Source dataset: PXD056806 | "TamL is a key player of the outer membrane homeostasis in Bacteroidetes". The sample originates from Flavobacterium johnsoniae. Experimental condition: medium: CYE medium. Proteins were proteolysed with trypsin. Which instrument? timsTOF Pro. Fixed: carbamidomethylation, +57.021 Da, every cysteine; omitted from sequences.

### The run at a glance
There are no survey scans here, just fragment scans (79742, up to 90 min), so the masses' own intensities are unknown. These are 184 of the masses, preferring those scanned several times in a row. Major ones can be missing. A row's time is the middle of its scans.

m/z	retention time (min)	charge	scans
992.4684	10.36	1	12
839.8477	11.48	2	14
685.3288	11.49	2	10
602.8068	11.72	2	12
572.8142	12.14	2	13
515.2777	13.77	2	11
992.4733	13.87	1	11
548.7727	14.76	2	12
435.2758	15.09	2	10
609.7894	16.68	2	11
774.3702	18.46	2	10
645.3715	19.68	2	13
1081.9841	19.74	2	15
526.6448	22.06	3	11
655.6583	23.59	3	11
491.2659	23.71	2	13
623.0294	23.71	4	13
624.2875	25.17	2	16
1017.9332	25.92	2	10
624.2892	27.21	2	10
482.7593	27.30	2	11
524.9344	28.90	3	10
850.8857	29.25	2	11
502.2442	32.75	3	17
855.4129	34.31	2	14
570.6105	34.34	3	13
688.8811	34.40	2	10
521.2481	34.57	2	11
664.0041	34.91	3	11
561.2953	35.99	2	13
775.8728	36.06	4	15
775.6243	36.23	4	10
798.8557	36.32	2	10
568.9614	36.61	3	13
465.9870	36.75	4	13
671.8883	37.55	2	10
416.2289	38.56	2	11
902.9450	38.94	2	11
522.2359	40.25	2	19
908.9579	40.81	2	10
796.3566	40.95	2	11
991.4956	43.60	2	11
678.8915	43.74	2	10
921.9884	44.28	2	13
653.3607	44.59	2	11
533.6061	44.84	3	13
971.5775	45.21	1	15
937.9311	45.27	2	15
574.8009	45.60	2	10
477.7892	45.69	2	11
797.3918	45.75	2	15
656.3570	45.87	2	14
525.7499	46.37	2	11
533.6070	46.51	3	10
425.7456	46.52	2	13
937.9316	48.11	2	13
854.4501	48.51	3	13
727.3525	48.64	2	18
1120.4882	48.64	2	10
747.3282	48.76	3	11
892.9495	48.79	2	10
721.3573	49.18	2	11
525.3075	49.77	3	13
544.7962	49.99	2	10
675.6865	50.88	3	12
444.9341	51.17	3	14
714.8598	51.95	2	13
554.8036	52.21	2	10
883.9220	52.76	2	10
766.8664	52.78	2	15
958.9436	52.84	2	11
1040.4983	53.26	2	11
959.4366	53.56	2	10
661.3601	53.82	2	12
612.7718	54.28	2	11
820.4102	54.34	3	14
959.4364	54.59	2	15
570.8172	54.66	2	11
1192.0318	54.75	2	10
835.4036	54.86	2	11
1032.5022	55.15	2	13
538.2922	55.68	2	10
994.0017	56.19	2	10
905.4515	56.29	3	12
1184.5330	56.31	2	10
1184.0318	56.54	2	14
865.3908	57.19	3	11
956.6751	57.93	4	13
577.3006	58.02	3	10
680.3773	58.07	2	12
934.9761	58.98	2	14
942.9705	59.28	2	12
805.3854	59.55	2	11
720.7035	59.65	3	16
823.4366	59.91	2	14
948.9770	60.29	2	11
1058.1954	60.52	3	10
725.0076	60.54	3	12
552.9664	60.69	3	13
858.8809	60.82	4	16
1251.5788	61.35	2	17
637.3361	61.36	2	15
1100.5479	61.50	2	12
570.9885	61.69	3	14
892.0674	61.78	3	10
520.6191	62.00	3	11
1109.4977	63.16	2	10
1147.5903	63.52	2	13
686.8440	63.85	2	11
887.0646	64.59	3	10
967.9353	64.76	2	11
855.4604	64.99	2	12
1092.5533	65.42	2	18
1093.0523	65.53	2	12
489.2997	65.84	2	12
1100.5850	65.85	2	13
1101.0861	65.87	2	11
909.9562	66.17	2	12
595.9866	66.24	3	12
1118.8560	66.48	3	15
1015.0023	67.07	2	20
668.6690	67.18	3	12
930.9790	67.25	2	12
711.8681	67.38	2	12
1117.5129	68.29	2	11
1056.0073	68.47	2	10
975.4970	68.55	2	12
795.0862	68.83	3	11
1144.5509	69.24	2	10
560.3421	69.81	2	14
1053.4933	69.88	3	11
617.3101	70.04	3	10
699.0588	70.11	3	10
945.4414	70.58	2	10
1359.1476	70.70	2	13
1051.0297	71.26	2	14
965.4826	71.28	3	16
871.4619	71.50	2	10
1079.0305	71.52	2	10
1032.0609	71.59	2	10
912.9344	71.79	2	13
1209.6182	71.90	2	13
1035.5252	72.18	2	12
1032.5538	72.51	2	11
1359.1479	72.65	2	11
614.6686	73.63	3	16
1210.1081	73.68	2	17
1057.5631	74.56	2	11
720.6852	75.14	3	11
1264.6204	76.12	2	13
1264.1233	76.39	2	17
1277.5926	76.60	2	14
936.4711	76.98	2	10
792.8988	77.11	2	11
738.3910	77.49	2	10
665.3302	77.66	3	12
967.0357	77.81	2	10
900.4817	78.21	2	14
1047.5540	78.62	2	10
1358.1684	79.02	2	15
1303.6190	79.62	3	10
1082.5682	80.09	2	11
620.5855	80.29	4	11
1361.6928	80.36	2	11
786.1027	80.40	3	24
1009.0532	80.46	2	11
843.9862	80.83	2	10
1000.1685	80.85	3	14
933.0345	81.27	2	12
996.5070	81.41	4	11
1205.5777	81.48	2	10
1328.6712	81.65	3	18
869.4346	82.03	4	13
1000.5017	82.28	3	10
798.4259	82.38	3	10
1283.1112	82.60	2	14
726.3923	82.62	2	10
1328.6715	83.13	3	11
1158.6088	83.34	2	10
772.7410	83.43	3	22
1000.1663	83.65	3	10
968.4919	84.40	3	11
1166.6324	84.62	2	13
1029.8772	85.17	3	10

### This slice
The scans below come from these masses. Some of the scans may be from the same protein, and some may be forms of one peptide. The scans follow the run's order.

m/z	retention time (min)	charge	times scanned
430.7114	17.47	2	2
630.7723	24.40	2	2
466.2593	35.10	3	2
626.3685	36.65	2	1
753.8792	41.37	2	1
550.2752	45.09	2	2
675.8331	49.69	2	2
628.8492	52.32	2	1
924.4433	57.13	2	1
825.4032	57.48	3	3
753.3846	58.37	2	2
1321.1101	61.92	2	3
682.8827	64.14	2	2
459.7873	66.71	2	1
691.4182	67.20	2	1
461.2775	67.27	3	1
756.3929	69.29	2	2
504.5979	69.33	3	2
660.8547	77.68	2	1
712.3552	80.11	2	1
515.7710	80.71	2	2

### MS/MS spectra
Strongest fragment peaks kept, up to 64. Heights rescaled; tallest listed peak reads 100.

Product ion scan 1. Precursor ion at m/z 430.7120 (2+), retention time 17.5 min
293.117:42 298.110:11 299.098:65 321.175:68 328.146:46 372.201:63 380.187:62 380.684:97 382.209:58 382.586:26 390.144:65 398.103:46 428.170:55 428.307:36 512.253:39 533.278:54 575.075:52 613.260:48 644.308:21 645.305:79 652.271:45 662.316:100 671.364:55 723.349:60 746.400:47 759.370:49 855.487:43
Best match: TPEWEAK
Certainty: 98%
Close rivals: none
Source protein: Probable malate:quinone oxidoreductase (mqo, A5FGX2)
Fragment matches:
662.316: y5
380.187: y6++
533.278: y4
759.370: y6
613.260: PEWEA internal
328.146: b3
644.308: y5-H2O

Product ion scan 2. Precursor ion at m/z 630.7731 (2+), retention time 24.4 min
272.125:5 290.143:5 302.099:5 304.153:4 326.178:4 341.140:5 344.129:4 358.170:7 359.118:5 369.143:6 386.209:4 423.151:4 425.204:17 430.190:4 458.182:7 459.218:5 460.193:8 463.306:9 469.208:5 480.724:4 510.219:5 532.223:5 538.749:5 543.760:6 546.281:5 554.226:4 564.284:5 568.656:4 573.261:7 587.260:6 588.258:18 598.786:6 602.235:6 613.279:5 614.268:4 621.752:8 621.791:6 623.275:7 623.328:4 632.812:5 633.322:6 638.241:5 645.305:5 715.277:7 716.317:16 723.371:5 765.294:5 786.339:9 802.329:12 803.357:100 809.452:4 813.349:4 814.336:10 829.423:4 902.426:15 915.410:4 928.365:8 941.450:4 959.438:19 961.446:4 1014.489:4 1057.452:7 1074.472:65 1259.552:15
Best match: DAN(deam)GVSQYYDK
Certainty: 99%
Close rivals: none
Source protein: SusC-like TonB-dependent receptor (Fjoh_3127, A5FF77)
Fragment matches:
803.357: y6
1074.472: y9
959.438: y8
588.258: y4
425.204: y3
716.317: y5
902.426: y7
786.339: y6-NH3
1057.452: y9-NH3
573.261: y10++
458.182: b5
359.118: b4
302.099: b3
272.125: N(deam)GV internal
941.450: y8-H2O
430.190: a5

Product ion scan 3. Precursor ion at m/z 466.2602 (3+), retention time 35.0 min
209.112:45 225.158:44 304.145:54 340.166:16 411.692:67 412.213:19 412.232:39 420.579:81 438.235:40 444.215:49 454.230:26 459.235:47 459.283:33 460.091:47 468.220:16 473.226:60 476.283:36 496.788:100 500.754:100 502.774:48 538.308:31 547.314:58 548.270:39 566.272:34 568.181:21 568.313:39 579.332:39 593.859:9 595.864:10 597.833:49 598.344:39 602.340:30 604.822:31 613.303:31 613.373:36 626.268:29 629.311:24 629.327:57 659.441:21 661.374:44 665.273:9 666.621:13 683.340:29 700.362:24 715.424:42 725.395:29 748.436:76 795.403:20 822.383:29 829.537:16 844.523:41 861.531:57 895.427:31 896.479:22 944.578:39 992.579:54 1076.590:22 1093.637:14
Best match: TTTTMLTHHLLK
Certainty: 99%
Close rivals: none
Source protein: UDP-N-acetylmuramoylalanine--D-glutamate ligase (murD, A5FIY1)
Fragment matches:
496.788: y8++
748.436: y6
547.314: y9++
861.531: y7
304.145: b3
992.579: y8
444.215: b8++
597.833: y10++
538.308: y9-H2O++
1076.590: y9-NH3
1093.637: y9

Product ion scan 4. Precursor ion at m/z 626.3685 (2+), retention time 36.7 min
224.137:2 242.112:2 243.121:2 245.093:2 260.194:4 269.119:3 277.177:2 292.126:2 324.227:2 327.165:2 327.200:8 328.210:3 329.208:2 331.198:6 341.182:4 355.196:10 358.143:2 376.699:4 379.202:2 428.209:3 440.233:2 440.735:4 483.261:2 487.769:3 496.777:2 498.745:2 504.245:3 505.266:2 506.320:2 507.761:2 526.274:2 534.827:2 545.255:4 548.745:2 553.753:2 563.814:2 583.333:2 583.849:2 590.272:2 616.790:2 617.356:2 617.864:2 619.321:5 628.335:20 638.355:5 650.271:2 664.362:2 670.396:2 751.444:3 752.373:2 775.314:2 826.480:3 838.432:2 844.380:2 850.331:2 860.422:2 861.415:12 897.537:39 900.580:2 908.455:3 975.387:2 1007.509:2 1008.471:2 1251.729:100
Best match: SPGIPDKSPIIK
Certainty: 90%
Close rivals: none
Source protein: UDP-N-acetylmuramoylalanine--D-glutamate ligase (murD, A5FIY1)
Fragment matches:
1251.729: precursor
897.537: y8
355.196: b4
327.200: a4
260.194: y2
487.769: b10-H2O++
242.112: b3
496.777: b10++
617.864: precursor-NH3++
440.233: b9++
617.356: precursor-H2O++

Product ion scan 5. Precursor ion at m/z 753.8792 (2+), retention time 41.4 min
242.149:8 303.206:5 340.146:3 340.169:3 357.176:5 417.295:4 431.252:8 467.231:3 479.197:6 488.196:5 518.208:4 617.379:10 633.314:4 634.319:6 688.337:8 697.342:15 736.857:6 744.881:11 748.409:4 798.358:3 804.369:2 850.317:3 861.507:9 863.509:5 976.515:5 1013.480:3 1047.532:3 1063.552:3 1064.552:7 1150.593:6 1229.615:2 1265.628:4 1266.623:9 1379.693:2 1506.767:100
Best match: IQDSSDLMNSIKR
Certainty: 99%
Close rivals: none
Source protein: Smr domain-containing protein (SAMN05444388_105254, A0A1M5P6Y6)
Fragment matches:
1506.767: precursor
697.342: y12++
744.881: precursor-H2O++
617.379: y5
861.507: y7
431.252: y7++
242.149: b2
688.337: y12-H2O++
1150.593: y10
976.515: y8
357.176: b3
1265.628: y11
748.409: y6
633.314: y11++
340.146: b3-NH3
1063.552: y9

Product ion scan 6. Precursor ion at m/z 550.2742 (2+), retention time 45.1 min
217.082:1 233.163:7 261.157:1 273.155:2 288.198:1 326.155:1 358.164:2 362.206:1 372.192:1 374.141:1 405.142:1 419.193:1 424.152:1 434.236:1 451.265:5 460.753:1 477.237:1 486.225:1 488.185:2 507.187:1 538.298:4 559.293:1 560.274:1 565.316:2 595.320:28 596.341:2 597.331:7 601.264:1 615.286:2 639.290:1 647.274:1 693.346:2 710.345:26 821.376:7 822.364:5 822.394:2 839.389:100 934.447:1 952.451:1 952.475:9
Best match: FIEDGSYLR
Certainty: 99%
Close rivals: none
Source protein: SusC-like TonB-dependent receptor (Fjoh_3127, A5FF77)
Fragment matches:
839.389: y7
595.320: y5
710.345: y6
952.475: y8
233.163: a2
821.376: y7-H2O
451.265: y3
822.364: y7-NH3
538.298: y4
362.206: a3
288.198: y2
434.236: y3-NH3
261.157: b2
372.192: b3-H2O

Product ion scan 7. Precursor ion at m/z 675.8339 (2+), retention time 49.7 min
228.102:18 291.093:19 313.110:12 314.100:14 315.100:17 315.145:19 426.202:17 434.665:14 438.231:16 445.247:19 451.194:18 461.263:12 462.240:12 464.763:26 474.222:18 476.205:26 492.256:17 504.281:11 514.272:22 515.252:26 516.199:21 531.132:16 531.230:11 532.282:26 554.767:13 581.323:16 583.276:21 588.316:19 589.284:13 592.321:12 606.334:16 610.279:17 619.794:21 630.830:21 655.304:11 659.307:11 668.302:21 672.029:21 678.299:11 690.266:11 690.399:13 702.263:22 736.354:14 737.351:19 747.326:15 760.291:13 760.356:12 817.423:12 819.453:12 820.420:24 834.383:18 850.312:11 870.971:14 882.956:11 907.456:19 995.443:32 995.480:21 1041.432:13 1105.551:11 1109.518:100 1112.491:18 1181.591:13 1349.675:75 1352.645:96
Compared with scan 5, this peptide measures about 156.09 Da lighter. Moved by the same mass: scan 5's y6 to 592.321 (y5 here), y8 to 820.420 (y7 here), y9 to 907.456 (y8 here), y11 to 1109.518 (y10 here).
Best match: IQDSSDLMNSIK
Certainty: 90%
Close rivals: none
Source protein: Smr domain-containing protein (SAMN05444388_105254, A0A1M5P6Y6)
Fragment matches:
1109.518: y10
820.420: y7
907.456: y8
426.202: b4-H2O
610.279: y11-H2O++
461.263: y4
592.321: y5

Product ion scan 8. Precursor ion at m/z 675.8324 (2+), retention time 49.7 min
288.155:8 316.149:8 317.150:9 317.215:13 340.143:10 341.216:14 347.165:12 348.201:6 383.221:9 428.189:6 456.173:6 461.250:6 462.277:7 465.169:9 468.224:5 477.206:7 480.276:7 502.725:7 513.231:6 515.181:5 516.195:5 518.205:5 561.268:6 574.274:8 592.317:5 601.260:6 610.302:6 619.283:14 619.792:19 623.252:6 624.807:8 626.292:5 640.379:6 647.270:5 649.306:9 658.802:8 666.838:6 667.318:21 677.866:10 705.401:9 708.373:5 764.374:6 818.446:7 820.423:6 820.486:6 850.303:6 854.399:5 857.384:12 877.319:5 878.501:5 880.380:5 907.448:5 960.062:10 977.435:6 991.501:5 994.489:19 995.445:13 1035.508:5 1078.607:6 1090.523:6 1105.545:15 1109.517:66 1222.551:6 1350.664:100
The same precursor as scan 7 and at about the same time. Shared peaks include that scan's y5, y7, y8 and y10.
Best match: IQDSSDLMNSIK
Certainty: 99%
Close rivals: none
Source protein: Smr domain-containing protein (SAMN05444388_105254, A0A1M5P6Y6)
Fragment matches:
1350.664: precursor
1109.517: y10
667.318: precursor-NH3++
994.489: y9
619.283: y11++
705.401: y6
316.149: SDL internal
666.838: precursor-H2O++
820.423: y7
513.231: b5-H2O
907.448: y8
592.317: y5

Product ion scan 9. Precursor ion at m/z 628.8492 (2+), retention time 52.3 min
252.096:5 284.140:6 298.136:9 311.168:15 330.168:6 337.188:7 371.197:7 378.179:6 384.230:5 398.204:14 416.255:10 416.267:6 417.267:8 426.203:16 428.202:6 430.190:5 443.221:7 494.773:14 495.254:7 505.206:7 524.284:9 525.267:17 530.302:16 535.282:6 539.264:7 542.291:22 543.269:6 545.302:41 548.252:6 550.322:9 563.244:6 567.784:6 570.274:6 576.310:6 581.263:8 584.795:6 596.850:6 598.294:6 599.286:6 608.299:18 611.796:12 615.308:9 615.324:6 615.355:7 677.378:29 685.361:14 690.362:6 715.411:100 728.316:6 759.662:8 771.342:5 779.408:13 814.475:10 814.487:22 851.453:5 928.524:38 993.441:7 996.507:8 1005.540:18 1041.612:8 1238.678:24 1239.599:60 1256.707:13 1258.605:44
Best match: SAGLNVGLGGNIGK
Certainty: 90%
Close rivals: none
Source protein: UDP-N-acetylmuramoylalanine--D-glutamate ligase (murD, A5FIY1)
Fragment matches:
715.411: y8
545.302: y6
928.524: y10
542.291: b6
525.267: b6-NH3
426.203: b5-NH3
311.168: b4-H2O
814.475: y9
524.284: b6-H2O
1041.612: y11
443.221: b5

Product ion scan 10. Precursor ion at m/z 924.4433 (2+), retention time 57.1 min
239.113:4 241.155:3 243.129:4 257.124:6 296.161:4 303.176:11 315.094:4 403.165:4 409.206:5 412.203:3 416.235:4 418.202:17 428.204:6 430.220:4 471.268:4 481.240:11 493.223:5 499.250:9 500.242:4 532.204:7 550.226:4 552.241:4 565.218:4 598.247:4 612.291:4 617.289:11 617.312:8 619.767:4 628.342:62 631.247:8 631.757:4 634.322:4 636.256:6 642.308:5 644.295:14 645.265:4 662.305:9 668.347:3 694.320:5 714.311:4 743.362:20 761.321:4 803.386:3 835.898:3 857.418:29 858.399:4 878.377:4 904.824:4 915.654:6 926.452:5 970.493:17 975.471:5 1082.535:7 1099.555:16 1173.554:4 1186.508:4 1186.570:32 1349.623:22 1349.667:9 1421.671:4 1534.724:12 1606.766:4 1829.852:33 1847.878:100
Best match: EIANAYSELNDPIDQR
Certainty: 99%
Close rivals: none
Source protein: Lysine--tRNA ligase (lysS, A0A1M6S5N8)
Fragment matches:
1847.878: precursor
628.342: y5
1186.570: y10
857.418: y7
1349.623: y11
743.362: y6
418.202: y3
970.493: y8
1099.555: y9
644.295: b6-H2O
1534.724: y13
481.240: b5-H2O
303.176: y2
499.250: b5
662.305: b6
257.124: ANA internal
878.377: b8
634.322: a6
296.161: b3-H2O
803.386: y14++

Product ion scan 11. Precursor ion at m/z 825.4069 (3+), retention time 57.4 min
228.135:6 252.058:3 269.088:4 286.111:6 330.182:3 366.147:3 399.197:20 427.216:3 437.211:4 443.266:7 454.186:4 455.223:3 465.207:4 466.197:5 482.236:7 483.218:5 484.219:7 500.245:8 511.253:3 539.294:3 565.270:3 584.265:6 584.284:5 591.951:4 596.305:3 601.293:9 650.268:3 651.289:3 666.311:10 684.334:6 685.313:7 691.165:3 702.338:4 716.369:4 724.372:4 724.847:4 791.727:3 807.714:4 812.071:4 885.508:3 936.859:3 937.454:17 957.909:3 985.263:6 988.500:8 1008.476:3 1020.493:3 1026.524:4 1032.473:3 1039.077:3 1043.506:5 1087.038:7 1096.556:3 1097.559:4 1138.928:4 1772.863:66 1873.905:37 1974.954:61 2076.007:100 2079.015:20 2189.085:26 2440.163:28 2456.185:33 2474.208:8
Best match: NGNLTTTPLNGVDYHYVGDAQPK
Certainty: 90%
Close rivals: none
Source protein: SusC-like TonB-dependent receptor (Fjoh_3127, A5FF77)
Fragment matches:
2076.007: y19
1772.863: y16
1974.954: y18
1873.905: y17
2189.085: y20
399.197: b4
937.454: y17++
601.293: b6
500.245: b5
443.266: y4
482.236: b5-H2O
685.313: b7-NH3
684.334: b7-H2O
228.135: NL internal
584.265: b6-NH3
286.111: b3
483.218: b5-NH3
269.088: b3-NH3
702.338: b7
1026.524: b10
724.847: y13++
596.305: PLNGVD internal

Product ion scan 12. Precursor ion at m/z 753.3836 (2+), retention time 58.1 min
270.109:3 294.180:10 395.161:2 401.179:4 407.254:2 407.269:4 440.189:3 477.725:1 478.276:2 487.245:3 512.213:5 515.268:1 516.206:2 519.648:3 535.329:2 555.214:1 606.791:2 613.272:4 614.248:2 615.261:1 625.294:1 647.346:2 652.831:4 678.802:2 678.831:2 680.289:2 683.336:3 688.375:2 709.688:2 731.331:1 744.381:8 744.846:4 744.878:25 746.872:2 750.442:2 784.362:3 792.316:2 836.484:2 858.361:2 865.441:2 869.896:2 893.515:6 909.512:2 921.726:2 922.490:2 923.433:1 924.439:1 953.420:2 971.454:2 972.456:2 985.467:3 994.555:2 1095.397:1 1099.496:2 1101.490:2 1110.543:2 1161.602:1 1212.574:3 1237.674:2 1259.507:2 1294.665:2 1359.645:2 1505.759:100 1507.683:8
Best match: PDGGGQTGSTLQIFK
Certainty: 99%
Close rivals: none
Source protein: SusC-like TonB-dependent receptor (Fjoh_3127, A5FF77)
Fragment matches:
1505.759: precursor
744.878: precursor-NH3++
294.180: y2
744.381: precursor-H2O++
893.515: y8
512.213: b6
407.269: y3
1212.574: b13
270.109: b3
1099.496: b12
953.420: b11-H2O
994.555: y9
836.484: y7
858.361: b10
535.329: y4
647.346: y13++
971.454: b11
1359.645: b14

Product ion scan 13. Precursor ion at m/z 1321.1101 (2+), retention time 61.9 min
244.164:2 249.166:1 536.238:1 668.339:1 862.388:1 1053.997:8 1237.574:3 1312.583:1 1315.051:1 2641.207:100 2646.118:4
Best match: YSGIDPEVEQGGTAPGVDSNNFYPK
Certainty: 60%
Close rivals: none
Source protein: SusC-like TonB-dependent receptor (Fjoh_3127, A5FF77), if the peptide is right
Fragment matches:
2641.207: precursor
1237.574: y11
244.164: y2
536.238: b5
1312.583: precursor-NH3++
668.339: y5

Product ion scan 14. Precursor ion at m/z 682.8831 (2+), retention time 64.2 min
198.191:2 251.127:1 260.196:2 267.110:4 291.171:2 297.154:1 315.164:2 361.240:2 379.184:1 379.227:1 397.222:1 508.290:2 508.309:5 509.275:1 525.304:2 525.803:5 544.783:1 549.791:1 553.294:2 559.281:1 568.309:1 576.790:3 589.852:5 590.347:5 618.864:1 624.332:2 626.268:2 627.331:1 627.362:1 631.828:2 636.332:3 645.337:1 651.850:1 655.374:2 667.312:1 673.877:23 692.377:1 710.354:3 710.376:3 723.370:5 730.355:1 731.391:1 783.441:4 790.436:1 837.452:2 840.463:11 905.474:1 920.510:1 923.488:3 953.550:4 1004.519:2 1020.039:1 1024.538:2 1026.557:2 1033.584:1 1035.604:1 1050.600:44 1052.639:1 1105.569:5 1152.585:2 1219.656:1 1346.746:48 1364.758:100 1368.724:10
Best match: EGKPLGQFFTLK
Certainty: 99%
Close rivals: none
Source protein: SusC-like TonB-dependent receptor (Fjoh_3127, A5FF77)
Fragment matches:
1364.758: precursor
1050.600: y9
673.877: precursor-H2O++
840.463: y7
1105.569: b10
508.309: y4
589.852: y10++
525.803: y9++
953.550: y8
783.441: y6
710.376: b7
525.304: b5
1004.519: b9
361.240: y3
655.374: y5
315.164: b3
553.294: b10++
260.196: y2
297.154: b3-H2O
1033.584: y9-NH3
692.377: b7-H2O
509.275: FFTL internal
544.783: b10-NH3++

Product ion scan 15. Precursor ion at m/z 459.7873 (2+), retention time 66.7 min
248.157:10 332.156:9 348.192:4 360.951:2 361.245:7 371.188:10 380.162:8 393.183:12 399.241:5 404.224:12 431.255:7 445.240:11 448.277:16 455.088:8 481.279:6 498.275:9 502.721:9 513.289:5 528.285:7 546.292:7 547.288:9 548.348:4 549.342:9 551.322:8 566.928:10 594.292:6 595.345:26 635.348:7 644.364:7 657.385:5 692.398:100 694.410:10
Best match: LIPFSLTK
Certainty: 99%
Close rivals: none
Source protein: UDP-N-acetylmuramoylalanine--D-glutamate ligase (murD, A5FIY1)
Fragment matches:
692.398: y6
595.345: y5
448.277: y4
431.255: y4-NH3
546.292: PFSLT internal
361.245: y3
348.192: FSL internal

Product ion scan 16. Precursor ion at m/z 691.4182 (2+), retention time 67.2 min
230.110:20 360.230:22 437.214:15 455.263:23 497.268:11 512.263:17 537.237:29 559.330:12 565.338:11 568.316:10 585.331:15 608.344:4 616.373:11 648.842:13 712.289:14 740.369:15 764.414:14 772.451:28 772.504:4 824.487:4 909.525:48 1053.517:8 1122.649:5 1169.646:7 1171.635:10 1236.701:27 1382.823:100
Best match: IVFIHGVGEGILK
Certainty: 99%
Close rivals: none
Source protein: Smr domain-containing protein (SAMN05444388_105254, A0A1M5P6Y6)
Fragment matches:
909.525: y9
772.451: y8
455.263: y9++
360.230: b3
585.331: y11++
616.373: y6
1169.646: y11
1122.649: b11

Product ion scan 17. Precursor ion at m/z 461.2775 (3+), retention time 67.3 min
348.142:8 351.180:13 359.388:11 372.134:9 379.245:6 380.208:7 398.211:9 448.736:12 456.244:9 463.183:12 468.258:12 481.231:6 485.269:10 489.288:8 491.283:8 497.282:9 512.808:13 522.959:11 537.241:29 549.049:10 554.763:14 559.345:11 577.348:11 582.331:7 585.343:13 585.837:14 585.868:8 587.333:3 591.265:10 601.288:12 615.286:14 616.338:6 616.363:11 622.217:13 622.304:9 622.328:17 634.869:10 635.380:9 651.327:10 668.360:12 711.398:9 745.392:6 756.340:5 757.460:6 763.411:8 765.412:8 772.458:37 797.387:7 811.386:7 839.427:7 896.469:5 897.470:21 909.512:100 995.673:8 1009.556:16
Same neutral mass as scan 16, in a different charge state and at about the same time. Recurring here: that scan's y6, y8, y9 and y11++.
Best match: IVFIHGVGEGILK
Certainty: 99%
Close rivals: none
Source protein: Smr domain-containing protein (SAMN05444388_105254, A0A1M5P6Y6)
Fragment matches:
909.512: y9
772.458: y8
1009.556: b10
351.180: HGVG internal
585.343: y11++
559.345: y5
616.363: y6
634.869: y12++

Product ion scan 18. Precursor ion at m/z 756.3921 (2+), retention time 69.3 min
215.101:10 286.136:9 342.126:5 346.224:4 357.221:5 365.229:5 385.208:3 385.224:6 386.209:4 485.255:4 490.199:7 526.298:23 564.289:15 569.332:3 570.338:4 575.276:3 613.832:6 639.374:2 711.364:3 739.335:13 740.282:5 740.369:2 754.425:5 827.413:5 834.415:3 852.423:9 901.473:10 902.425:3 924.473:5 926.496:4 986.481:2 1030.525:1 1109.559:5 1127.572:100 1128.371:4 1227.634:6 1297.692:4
Best match: DVAVPEFDLHIEK
Certainty: 99%
Close rivals: none
Source protein: Smr domain-containing protein (SAMN05444388_105254, A0A1M5P6Y6)
Fragment matches:
1127.572: y9
526.298: y4
564.289: y9++
739.335: PEFDLH internal
901.473: y7
215.101: b2
286.136: b3
613.832: y10++
1109.559: y9-H2O
1297.692: y11
385.208: b4
986.481: b9
639.374: y5
740.369: b7-H2O
1030.525: y8

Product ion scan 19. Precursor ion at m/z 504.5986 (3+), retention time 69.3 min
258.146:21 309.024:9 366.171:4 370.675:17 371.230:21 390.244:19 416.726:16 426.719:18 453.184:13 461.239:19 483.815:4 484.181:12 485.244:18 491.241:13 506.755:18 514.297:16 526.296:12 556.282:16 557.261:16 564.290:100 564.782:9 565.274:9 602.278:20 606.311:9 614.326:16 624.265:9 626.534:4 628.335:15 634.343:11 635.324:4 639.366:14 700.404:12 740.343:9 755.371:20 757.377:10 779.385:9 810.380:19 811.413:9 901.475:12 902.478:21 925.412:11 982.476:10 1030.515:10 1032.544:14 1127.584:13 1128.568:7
The same neutral mass as scan 18, at another charge and at about the same time. Shared peaks include that scan's y4, y7, y8, y9 and y9++.
Best match: DVAVPEFDLHIEK
Certainty: 90%
Close rivals: none
Source protein: Smr domain-containing protein (SAMN05444388_105254, A0A1M5P6Y6)
Fragment matches:
564.290: y9++
371.230: y3-H2O
258.146: a3
602.278: PEFDL internal
506.755: y8-H2O++
1127.584: y9
526.296: y4
901.475: y7
1030.515: y8

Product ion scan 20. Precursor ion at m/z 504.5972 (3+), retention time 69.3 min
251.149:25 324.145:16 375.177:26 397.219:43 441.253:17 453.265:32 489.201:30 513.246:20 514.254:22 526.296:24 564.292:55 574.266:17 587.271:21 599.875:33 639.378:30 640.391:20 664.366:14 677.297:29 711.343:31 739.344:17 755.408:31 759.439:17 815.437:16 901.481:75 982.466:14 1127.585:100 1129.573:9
Same neutral mass as scan 18, at another charge and at about the same time. Shared peaks include scan 18's y4, y5, y7, y9 and y9++.
Best match: DVAVPEFDLHIEK
Certainty: 90%
Close rivals: none
Source protein: Smr domain-containing protein (SAMN05444388_105254, A0A1M5P6Y6)
Fragment matches:
1127.585: y9
901.481: y7
564.292: y9++
489.201: PEFD internal
639.378: y5
526.296: y4
513.246: FDLH internal
739.344: PEFDLH internal

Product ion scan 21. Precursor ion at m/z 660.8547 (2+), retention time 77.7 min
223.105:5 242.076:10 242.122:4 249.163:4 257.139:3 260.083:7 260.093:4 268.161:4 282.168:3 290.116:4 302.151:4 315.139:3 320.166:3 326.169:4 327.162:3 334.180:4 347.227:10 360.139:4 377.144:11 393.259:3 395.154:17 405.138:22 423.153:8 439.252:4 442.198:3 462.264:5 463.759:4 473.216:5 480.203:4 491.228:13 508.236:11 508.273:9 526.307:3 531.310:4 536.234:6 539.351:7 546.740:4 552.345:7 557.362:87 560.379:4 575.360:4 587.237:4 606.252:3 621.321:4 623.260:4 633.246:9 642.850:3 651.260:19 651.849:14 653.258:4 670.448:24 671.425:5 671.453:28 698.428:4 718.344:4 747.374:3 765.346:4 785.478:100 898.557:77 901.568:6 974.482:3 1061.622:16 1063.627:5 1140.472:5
Best match: N(deam)GSYLDLPLSIK
Certainty: 98%
Close rivals: none
Source protein: Probable malate:quinone oxidoreductase (mqo, A5FGX2)
Fragment matches:
785.478: y7
557.362: y5
898.557: y8
670.448: y6
405.138: b4-H2O
651.260: b6
395.154: a4
1061.622: y9
651.849: precursor-H2O++
508.236: a5
347.227: y3
242.076: b3-H2O
633.246: b6-H2O
423.153: b4
539.351: y5-H2O
260.083: b3
536.234: b5
326.169: DLP internal
439.252: LDLP internal
531.310: y9++
974.482: b9

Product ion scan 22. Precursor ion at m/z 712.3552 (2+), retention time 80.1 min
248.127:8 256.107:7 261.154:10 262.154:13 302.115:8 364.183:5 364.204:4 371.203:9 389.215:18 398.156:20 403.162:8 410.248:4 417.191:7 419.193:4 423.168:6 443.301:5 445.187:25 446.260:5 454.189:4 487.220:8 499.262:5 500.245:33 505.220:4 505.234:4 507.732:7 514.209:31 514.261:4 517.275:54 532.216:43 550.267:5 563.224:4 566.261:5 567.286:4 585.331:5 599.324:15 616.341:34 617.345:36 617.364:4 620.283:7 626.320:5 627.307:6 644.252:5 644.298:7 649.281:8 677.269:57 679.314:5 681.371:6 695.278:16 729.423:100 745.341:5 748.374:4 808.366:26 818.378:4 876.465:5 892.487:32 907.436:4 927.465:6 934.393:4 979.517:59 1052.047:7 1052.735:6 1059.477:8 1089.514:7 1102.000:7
Best match: (pyro)-QFWSYLVQQNK
Certainty: 99%
Close rivals: none
Source protein: Probable malate:quinone oxidoreductase (mqo, A5FGX2)
Fragment matches:
729.423: y6
979.517: y8
677.269: b5-H2O
517.275: y4
532.216: b4
616.341: y5
500.245: y4-NH3
892.487: y7
514.209: b4-H2O
808.366: b6
445.187: b3
389.215: y3
695.278: b5
261.154: y2
371.203: y3-H2O
417.191: a3
499.262: y4-H2O
550.267: WSYL internal
907.436: b7

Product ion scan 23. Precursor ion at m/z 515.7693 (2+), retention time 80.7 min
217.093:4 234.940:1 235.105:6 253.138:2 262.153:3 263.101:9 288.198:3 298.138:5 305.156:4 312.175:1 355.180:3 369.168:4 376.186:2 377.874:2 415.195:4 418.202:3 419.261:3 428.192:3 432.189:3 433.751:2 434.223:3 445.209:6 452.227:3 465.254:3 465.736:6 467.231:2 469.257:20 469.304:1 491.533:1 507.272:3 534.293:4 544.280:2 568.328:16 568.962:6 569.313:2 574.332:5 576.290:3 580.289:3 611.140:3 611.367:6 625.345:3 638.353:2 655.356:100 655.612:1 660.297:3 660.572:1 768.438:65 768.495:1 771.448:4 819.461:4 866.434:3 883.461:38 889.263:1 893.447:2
Best match: FDLSVFFR
Certainty: 99%
Close rivals: none
Source protein: SusC-like TonB-dependent receptor (Fjoh_3127, A5FF77)
Fragment matches:
655.356: y5
768.438: y6
883.461: y7
469.257: y3
568.328: y4
263.101: b2
235.105: a2
445.209: b4-H2O
305.156: y2-NH3
452.227: y3-NH3
866.434: y7-NH3
544.280: b5-H2O
376.186: b3

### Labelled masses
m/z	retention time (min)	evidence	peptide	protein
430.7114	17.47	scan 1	TPEWEAK	mqo
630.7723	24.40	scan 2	DAN(deam)GVSQYYDK	SusC-like TonB-dependent receptor (A5FF77)
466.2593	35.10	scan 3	TTTTMLTHHLLK	murD
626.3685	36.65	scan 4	SPGIPDKSPIIK	murD
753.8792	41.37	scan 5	IQDSSDLMNSIKR	Smr domain-containing protein (A0A1M5P6Y6)
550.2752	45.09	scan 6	FIEDGSYLR	SusC-like TonB-dependent receptor (A5FF77)
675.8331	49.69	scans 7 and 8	IQDSSDLMNSIK	Smr domain-containing protein (A0A1M5P6Y6)
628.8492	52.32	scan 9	SAGLNVGLGGNIGK	murD
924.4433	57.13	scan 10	EIANAYSELNDPIDQR	lysS
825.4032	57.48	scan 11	NGNLTTTPLNGVDYHYVGDAQPK	SusC-like TonB-dependent receptor (A5FF77)
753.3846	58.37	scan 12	PDGGGQTGSTLQIFK	SusC-like TonB-dependent receptor (A5FF77)
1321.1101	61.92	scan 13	YSGIDPEVEQGGTAPGVDSNNFYPK (uncertain)	SusC-like TonB-dependent receptor (A5FF77), if the peptide is right
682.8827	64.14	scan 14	EGKPLGQFFTLK	SusC-like TonB-dependent receptor (A5FF77)
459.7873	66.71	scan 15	LIPFSLTK	murD
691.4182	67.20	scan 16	IVFIHGVGEGILK	Smr domain-containing protein (A0A1M5P6Y6)
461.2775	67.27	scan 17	IVFIHGVGEGILK	Smr domain-containing protein (A0A1M5P6Y6)
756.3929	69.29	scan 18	DVAVPEFDLHIEK	Smr domain-containing protein (A0A1M5P6Y6)
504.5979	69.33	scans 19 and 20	DVAVPEFDLHIEK	Smr domain-containing protein (A0A1M5P6Y6)
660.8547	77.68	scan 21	N(deam)GSYLDLPLSIK	mqo
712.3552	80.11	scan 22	(pyro)-QFWSYLVQQNK	mqo
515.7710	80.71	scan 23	FDLSVFFR	SusC-like TonB-dependent receptor (A5FF77)

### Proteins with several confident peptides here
- Scans 1, 21 and 22: 3 peptides of Probable malate:quinone oxidoreductase (mqo, A5FGX2). These scans cover residues 95-105, 332-343 and 458-464 of its 497 residues.
- Scans 2, 6, 11, 12, 14 and 23: 6 peptides of SusC-like TonB-dependent receptor (Fjoh_3127, A5FF77). These scans cover residues 792-818, 823-856, 870-877 and 924-932 of its 1003 residues. Scan 13 may belong here too.
- Scans 3, 4, 9 and 15: 4 peptides of UDP-N-acetylmuramoylalanine--D-glutamate ligase (murD, A5FIY1). These scans cover residues 68-79, 113-138 and 231-238 of its 443 residues.
- Scans 5, 7, 8, 16, 17, 18, 19 and 20: 4 peptides of Smr domain-containing protein (SAMN05444388_105254, A0A1M5P6Y6). These scans cover residues 47-59, 86-98 and 134-146 of its 183 residues.